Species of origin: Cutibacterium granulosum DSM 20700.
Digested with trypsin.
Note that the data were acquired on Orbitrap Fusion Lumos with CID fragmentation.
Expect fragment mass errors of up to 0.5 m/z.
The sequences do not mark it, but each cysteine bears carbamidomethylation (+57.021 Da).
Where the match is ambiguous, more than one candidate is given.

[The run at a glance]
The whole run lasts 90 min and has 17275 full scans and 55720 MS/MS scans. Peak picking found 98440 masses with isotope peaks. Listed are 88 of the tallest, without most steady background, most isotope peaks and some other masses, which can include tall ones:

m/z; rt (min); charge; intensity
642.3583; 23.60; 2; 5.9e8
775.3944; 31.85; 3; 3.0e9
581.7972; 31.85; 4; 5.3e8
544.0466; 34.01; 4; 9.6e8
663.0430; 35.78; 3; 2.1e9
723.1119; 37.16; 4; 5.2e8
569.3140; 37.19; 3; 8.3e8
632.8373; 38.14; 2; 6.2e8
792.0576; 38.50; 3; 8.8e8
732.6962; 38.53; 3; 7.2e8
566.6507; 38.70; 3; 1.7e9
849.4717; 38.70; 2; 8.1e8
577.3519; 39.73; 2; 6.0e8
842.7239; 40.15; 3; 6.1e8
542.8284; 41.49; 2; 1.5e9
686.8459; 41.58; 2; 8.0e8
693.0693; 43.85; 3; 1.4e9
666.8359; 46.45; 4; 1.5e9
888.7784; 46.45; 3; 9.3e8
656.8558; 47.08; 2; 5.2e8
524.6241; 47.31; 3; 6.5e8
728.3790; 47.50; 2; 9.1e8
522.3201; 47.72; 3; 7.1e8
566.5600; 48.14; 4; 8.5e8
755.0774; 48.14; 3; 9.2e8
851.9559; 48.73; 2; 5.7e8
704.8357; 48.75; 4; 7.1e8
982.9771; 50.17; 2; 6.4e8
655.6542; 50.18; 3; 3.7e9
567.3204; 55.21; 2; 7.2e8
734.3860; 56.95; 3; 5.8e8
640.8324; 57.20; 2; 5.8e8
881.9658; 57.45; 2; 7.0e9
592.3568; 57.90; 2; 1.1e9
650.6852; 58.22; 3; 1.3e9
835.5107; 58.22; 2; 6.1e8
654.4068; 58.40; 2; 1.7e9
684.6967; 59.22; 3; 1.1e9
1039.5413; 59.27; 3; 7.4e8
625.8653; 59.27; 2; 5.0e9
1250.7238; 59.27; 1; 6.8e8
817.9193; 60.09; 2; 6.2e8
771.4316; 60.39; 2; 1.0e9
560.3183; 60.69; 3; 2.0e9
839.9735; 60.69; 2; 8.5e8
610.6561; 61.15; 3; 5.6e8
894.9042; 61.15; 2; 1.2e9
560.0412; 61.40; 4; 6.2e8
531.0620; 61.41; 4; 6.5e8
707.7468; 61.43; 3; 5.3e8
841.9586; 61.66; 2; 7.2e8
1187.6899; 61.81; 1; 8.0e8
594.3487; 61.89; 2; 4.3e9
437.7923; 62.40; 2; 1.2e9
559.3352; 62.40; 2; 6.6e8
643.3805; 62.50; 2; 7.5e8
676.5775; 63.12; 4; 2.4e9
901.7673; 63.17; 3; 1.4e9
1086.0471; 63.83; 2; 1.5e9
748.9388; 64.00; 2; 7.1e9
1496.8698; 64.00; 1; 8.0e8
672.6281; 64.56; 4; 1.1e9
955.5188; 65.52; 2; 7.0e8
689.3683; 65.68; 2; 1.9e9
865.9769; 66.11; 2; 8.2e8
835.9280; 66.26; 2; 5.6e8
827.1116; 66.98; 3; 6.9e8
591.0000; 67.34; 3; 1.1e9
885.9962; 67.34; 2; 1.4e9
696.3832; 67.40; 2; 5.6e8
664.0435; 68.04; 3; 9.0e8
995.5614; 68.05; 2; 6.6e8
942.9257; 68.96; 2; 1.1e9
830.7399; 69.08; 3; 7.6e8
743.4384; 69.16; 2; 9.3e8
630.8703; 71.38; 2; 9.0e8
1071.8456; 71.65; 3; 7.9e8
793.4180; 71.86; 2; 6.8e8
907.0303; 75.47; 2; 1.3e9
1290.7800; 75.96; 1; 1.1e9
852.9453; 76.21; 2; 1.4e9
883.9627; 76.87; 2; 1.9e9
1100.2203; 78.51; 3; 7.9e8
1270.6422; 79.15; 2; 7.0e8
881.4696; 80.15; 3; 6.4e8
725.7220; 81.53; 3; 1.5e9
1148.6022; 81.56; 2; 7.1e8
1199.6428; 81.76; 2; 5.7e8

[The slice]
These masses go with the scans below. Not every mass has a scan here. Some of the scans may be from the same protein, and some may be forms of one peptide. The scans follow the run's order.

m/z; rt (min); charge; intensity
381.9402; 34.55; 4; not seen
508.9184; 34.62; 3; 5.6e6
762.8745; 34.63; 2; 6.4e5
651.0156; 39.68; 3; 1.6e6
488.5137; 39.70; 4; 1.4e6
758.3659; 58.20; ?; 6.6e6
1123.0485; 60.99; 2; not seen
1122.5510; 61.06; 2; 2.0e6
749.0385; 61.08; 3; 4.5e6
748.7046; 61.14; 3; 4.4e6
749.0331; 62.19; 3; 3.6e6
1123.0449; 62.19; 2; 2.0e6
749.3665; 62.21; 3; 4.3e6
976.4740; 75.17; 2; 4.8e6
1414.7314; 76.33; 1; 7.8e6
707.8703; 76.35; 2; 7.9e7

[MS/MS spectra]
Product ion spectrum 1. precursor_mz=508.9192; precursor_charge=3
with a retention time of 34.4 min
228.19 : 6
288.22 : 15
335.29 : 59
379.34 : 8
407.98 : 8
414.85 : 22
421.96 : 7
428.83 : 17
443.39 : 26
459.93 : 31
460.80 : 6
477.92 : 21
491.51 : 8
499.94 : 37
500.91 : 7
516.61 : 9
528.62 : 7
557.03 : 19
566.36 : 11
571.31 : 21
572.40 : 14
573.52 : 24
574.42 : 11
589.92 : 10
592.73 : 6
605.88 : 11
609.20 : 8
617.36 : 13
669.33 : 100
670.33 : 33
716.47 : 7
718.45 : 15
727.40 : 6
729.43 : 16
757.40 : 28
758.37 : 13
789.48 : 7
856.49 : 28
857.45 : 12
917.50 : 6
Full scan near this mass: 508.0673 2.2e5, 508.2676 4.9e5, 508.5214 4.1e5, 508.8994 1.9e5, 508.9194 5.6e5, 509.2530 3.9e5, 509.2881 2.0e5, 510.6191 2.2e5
Suggested sequence: GRELDWVPEHMR [99%]
From: Valine--tRNA ligase (valS, A0A9X5LTV8)
Fragment annotation:
m/z 669.33: y5
m/z 335.29: y5^2
m/z 670.33: y5 13C
m/z 856.49: b7
m/z 757.40: b6
m/z 443.39: y3
m/z 571.31: b5
m/z 477.92: y7^2
m/z 428.83: b7^2
m/z 288.22: y2-H2O
m/z 758.37: b6 13C
m/z 857.45: b7 13C
m/z 379.34: b6^2

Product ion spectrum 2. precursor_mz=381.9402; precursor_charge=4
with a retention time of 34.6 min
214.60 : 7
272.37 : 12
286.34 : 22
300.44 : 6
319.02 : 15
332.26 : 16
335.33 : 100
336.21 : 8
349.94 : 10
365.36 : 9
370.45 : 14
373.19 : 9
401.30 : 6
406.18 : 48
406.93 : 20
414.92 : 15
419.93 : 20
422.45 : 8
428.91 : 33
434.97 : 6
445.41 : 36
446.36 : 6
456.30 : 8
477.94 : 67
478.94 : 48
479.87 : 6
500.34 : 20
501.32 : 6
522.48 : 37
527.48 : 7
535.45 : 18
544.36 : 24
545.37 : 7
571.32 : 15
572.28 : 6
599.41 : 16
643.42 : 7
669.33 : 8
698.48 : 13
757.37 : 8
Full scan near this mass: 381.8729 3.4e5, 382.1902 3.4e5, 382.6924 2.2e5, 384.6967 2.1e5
Same neutral mass as scan 1, at another charge and at about the same time. Shared peaks include that scan's b5, b6, b7^2, y5, y5^2 and y7^2.
Suggested sequence: GRELDWVPEHMR [99%]
From: Valine--tRNA ligase (valS, A0A9X5LTV8)
Fragment annotation:
m/z 335.33: y5^2
m/z 477.94: y7^2
m/z 428.91: b7^2
m/z 286.34: b5^2
m/z 419.93: b7-H2O^2
m/z 535.45: y8^2
m/z 319.02: y7^3
m/z 571.32: b5
m/z 370.45: b6-H2O^2
m/z 669.33: y5
m/z 456.30: b4
m/z 757.37: b6

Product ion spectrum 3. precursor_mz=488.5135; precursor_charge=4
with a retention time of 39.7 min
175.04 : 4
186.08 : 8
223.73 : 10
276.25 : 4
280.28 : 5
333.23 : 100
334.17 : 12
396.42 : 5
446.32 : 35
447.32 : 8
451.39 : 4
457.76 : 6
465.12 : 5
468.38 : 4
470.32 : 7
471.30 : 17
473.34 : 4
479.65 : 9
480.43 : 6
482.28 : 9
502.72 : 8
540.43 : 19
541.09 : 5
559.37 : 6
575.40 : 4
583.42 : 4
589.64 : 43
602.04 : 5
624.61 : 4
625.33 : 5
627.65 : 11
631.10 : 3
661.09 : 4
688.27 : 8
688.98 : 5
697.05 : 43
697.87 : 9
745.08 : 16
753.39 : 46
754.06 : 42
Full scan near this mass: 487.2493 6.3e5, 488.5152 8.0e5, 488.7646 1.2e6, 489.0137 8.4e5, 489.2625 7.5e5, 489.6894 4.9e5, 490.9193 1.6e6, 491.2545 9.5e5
Suggested sequence: ANFYEKGDKPLEIIGTR [99%]
From: Valine--tRNA ligase (valS, A0A9X5LTV8)
Fragment annotation:
m/z 333.23: y3 or b3
m/z 753.39: b6 or b13^2
m/z 589.64: y15^3
m/z 697.05: b12^2
m/z 446.32: y4
m/z 540.43: y14^3 or b14^3
m/z 627.65: y16^3
m/z 223.73: y4^2
m/z 502.72: b13^3
m/z 447.32: y4 13C
m/z 186.08: b2
m/z 559.37: y5
m/z 280.28: y5^2
m/z 625.33: b5
m/z 276.25: y2
m/z 175.04: y1

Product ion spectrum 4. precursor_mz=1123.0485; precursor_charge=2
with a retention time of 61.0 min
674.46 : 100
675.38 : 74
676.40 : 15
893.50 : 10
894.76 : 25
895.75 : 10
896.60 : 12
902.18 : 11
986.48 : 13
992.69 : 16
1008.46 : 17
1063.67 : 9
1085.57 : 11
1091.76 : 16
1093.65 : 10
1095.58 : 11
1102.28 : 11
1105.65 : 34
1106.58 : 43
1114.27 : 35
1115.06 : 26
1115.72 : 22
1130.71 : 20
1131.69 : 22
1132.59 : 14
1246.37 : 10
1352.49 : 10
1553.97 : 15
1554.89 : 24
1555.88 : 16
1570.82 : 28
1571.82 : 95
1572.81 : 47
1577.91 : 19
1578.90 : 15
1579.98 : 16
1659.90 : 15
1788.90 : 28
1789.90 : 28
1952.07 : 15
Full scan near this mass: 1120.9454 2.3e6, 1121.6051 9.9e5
Suggested sequence: HRYEN(+0.98)WVEGLNGDWLISR [40%]; or HRYENWVEGLN(+0.98)GDWLISR [5%]; or something else [55%]
These differ only in where the modification sits.
From: Valine--tRNA ligase (valS, A0A9X5LTV8), if the peptide is right
Fragment annotation for the first candidate:
m/z 674.46: y5
m/z 1571.82: b13
m/z 1572.81: b13 13C
m/z 1114.27: parent-H2O^2
m/z 1788.90: y15
m/z 1789.90: y15 13C
m/z 1115.72: b8
m/z 1130.71: y10
m/z 992.69: b16^2
m/z 1952.07: y16
m/z 1659.90: y14
m/z 986.48: b7

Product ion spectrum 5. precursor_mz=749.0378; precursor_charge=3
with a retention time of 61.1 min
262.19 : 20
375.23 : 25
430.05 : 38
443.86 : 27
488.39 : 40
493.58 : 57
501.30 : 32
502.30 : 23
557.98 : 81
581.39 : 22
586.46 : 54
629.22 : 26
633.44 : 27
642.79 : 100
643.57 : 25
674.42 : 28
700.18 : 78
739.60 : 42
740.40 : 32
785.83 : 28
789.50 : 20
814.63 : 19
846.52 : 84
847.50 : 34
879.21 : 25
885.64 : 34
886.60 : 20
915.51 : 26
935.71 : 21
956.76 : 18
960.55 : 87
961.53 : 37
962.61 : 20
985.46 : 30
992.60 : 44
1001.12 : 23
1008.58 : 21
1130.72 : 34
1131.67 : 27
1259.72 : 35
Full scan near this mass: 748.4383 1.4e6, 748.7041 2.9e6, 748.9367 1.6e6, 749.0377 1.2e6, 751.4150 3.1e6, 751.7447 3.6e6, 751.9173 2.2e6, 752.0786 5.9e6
Suggested sequence: HRYENWVEGLNGDWLISR at M+1 [95%]
From: Valine--tRNA ligase (valS, A0A9X5LTV8)
Fragment annotation:
m/z 642.79: b10^2
m/z 960.55: y8
m/z 846.52: y7
m/z 557.98: b8^2
m/z 700.18: b11^2
m/z 493.58: b7^2
m/z 488.39: y4
m/z 961.53: y8 13C
m/z 1259.72: y11
m/z 1130.72: y10
m/z 847.50: y7 13C
m/z 985.46: b7
m/z 674.42: y5
m/z 785.83: b13^2
m/z 1131.67: y10 13C
m/z 443.86: b6^2
m/z 375.23: y3
m/z 879.21: b14^2
m/z 935.71: b15^2
m/z 262.19: y2
m/z 789.50: y6

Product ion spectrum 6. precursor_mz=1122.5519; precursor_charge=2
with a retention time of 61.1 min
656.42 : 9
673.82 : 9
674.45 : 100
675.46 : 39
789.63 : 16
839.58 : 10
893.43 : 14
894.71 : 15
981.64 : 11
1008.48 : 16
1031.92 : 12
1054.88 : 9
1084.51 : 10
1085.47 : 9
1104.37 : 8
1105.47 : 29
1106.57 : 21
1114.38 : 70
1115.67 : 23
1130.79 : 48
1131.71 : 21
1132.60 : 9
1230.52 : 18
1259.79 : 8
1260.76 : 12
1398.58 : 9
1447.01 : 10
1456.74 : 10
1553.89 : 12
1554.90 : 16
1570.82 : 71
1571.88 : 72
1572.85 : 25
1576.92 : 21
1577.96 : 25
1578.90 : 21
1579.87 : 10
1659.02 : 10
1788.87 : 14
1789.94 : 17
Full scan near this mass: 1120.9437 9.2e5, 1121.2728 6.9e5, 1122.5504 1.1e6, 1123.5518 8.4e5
Suggested sequence: HRYENWVEGLNGDWLISR [90%]
From: Valine--tRNA ligase (valS, A0A9X5LTV8)
Fragment annotation:
m/z 674.45: y5
m/z 1571.88: b13 13C
m/z 1570.82: b13
m/z 1130.79: y10
m/z 675.46: y5 13C
m/z 1131.71: y10 13C
m/z 789.63: y6
m/z 894.71: y15^2
m/z 1553.89: b13-NH3
m/z 1659.02: y14
m/z 1398.58: b11
m/z 656.42: y5-H2O
m/z 1259.79: y11

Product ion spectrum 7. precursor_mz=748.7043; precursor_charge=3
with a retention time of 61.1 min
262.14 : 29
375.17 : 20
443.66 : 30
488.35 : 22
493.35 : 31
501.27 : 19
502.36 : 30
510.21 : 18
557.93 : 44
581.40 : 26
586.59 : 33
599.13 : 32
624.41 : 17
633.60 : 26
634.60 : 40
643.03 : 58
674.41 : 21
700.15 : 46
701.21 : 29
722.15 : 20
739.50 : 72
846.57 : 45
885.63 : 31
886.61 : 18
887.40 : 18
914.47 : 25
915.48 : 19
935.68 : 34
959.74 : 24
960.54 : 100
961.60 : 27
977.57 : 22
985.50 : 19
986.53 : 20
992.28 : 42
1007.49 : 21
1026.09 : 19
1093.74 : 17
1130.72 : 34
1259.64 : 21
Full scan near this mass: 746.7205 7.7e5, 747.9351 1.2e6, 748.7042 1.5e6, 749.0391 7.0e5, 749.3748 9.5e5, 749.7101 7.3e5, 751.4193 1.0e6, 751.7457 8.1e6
The same neutral mass as scan 6, at another charge and at about the same time. Recurring here: scan 6's y5, y10 and y11.
Suggested sequence: HRYENWVEGLNGDWLISR [99%]
From: Valine--tRNA ligase (valS, A0A9X5LTV8)
Fragment annotation:
m/z 960.54: y8
m/z 643.03: b10^2
m/z 700.15: b11^2
m/z 846.57: y7
m/z 557.93: b8^2
m/z 992.28: b16^2
m/z 1130.72: y10
m/z 935.68: b15^2
m/z 586.59: b9^2 or b14^3
m/z 493.35: b7^2
m/z 443.66: b6^2
m/z 262.14: y2
m/z 961.60: y8 13C
m/z 488.35: y4
m/z 1259.64: y11
m/z 674.41: y5
m/z 375.17: y3
m/z 985.50: b7

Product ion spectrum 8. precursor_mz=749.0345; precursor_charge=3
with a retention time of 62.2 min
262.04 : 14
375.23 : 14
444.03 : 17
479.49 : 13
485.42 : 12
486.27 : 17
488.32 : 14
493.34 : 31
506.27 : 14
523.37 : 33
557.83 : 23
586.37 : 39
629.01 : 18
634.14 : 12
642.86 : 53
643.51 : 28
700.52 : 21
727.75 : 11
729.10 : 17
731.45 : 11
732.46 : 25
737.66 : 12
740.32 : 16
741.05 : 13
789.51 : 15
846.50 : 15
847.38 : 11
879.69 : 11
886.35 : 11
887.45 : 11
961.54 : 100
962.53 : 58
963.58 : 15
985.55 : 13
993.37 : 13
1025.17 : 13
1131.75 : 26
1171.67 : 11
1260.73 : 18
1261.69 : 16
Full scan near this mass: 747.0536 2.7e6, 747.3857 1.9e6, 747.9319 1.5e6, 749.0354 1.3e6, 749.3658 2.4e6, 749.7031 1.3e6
Against scan 7, this peptide measures about 0.99 Da heavier. The peaks in common include that scan's b6^2, b7, b7^2, b10^2, y2, y3, y4 and y7.
Suggested sequence: HRYENWVEGLN(+0.98)GDWLISR [90%]
From: Valine--tRNA ligase (valS, A0A9X5LTV8)
Fragment annotation:
m/z 961.54: y8
m/z 962.53: y8 13C
m/z 642.86: b10^2
m/z 586.37: b4 or b9^2
m/z 493.34: b7^2
m/z 1131.75: y10
m/z 700.52: b11^2 or b5
m/z 1260.73: y11
m/z 444.03: b6^2
m/z 729.10: b12^2
m/z 1261.69: y11 13C
m/z 789.51: y6
m/z 846.50: y7
m/z 488.32: y4
m/z 262.04: y2
m/z 375.23: y3
m/z 985.55: b7
m/z 634.14: b10-H2O^2
m/z 886.35: b6
m/z 879.69: b14^2
m/z 1171.67: b9

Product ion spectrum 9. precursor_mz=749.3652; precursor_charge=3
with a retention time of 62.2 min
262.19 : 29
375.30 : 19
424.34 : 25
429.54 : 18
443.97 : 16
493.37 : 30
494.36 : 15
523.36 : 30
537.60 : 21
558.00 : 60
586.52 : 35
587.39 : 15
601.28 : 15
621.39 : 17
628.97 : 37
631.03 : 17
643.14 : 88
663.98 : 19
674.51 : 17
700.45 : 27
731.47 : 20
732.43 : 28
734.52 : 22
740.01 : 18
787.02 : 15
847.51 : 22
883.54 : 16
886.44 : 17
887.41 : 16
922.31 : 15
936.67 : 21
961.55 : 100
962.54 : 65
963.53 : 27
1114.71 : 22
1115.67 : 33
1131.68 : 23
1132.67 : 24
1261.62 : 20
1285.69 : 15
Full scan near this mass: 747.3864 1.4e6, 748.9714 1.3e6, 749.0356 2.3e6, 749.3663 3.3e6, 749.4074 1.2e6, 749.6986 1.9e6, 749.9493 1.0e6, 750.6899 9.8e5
Suggested sequence: HR(+0.98)YENWVEGLN(+0.98)GDWLISR [25%]; or HRYEN(+0.98)WVEGLN(+0.98)GDWLISR [20%]; or HRYENWVEGLN(+0.98)GDWLISR at M+1 [10%]; or something else [45%]
From: Valine--tRNA ligase (valS, A0A9X5LTV8), if the peptide is right
Fragment annotation for the first candidate:
m/z 961.55: y8
m/z 643.14: b10^2
m/z 962.54: y8 13C
m/z 586.52: b9^2
m/z 1115.67: b8
m/z 262.19: y2
m/z 1131.68: y10
m/z 936.67: b15^2
m/z 375.30: y3
m/z 429.54: b10^3
m/z 631.03: y11^2
m/z 674.51: y5
m/z 787.02: b13^2
m/z 1285.69: b10

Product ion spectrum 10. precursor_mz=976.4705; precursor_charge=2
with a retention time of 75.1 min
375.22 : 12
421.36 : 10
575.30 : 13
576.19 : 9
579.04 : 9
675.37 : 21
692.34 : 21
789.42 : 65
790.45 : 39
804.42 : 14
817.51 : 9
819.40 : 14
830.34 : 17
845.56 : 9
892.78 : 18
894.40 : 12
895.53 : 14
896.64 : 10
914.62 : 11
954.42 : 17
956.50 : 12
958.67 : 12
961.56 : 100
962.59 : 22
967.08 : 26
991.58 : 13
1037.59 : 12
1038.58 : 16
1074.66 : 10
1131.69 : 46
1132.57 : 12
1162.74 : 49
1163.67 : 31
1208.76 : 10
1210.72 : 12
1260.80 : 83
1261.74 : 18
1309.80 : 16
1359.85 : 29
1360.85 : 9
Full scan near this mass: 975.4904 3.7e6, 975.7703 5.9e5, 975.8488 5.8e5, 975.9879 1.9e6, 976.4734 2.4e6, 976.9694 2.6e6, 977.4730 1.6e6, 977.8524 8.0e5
Compared with scan 8, this peptide measures about 293.16 Da lighter. Recurring here: scan 8's y3, y6, y8, y10 and y11. Moved by the same mass: that scan's b7 to 692.34 (b5 here).
Suggested sequence: YENWVEGLN(+0.98)GDWLISR [70%]; or something else [30%]
From: Valine--tRNA ligase (valS, A0A9X5LTV8), if the peptide is right
Fragment annotation:
m/z 961.56: y8
m/z 1260.80: y11
m/z 789.42: y6
m/z 1131.69: y10
m/z 790.45: y6 13C
m/z 1359.85: y12
m/z 962.59: y8 13C
m/z 692.34: b5
m/z 675.37: b5-NH3
m/z 1261.74: y11 13C
m/z 804.42: b6-NH3
m/z 991.58: b8
m/z 575.30: b4-H2O
m/z 1132.57: y10 13C
m/z 375.22: y3
m/z 1074.66: y9
m/z 1360.85: y12 13C

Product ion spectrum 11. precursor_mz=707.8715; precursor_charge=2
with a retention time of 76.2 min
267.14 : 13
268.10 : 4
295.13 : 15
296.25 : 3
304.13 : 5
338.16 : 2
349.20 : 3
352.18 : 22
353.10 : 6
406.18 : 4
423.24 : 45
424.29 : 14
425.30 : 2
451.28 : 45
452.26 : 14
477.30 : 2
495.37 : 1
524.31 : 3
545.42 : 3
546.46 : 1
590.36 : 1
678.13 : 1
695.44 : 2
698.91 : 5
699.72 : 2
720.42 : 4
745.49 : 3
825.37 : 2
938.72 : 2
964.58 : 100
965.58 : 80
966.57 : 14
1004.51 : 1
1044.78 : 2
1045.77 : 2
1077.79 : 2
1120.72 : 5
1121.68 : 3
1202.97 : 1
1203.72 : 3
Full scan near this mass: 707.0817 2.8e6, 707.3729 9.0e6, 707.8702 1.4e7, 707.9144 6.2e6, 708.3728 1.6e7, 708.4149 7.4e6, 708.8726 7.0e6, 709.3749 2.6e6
Suggested sequence: FFGVPFPVWYR [99%]
From: Valine--tRNA ligase (valS, A0A9X5LTV8)
Fragment annotation:
m/z 964.58: y7
m/z 423.24: a4
m/z 451.28: b4
m/z 352.18: b3
m/z 295.13: b2
m/z 452.26: b4 13C
m/z 267.14: a2
m/z 353.10: b3 13C
m/z 698.91: parent-H2O^2
m/z 1120.72: y9
m/z 720.42: y5
m/z 1121.68: y9 13C
m/z 524.31: y3
m/z 695.44: b6

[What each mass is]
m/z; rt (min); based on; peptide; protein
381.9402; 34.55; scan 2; GRELDWVPEHMR; valS
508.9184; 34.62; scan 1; GRELDWVPEHMR; valS
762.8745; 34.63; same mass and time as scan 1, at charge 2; GRELDWVPEHMR; valS
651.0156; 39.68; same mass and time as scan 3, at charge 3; ANFYEKGDKPLEIIGTR; valS
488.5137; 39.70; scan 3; ANFYEKGDKPLEIIGTR; valS
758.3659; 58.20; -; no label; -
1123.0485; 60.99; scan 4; HRYEN(+0.98)WVEGLNGDWLISR (only a guess); valS, if the peptide is right
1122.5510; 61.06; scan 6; HRYENWVEGLNGDWLISR; valS
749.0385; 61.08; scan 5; HRYENWVEGLNGDWLISR at M+1; valS
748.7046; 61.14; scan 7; HRYENWVEGLNGDWLISR; valS
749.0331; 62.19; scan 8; HRYENWVEGLN(+0.98)GDWLISR; valS
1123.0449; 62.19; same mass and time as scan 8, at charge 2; HRYENWVEGLN(+0.98)GDWLISR; valS
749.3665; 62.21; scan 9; HR(+0.98)YENWVEGLN(+0.98)GDWLISR (only a guess); valS, if the peptide is right
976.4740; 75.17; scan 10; YENWVEGLN(+0.98)GDWLISR (uncertain); valS, if the peptide is right
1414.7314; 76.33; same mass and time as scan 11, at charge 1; FFGVPFPVWYR; valS
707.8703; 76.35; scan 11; FFGVPFPVWYR; valS

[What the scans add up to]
- Scans 1, 2, 3, 5, 6, 7, 8 and 11: 4 peptides of Valine--tRNA ligase (valS, A0A9X5LTV8). These scans cover residues 386-402, 423-452 and 455-465 of its 864 residues. Scans 4, 9 and 10 may belong here too.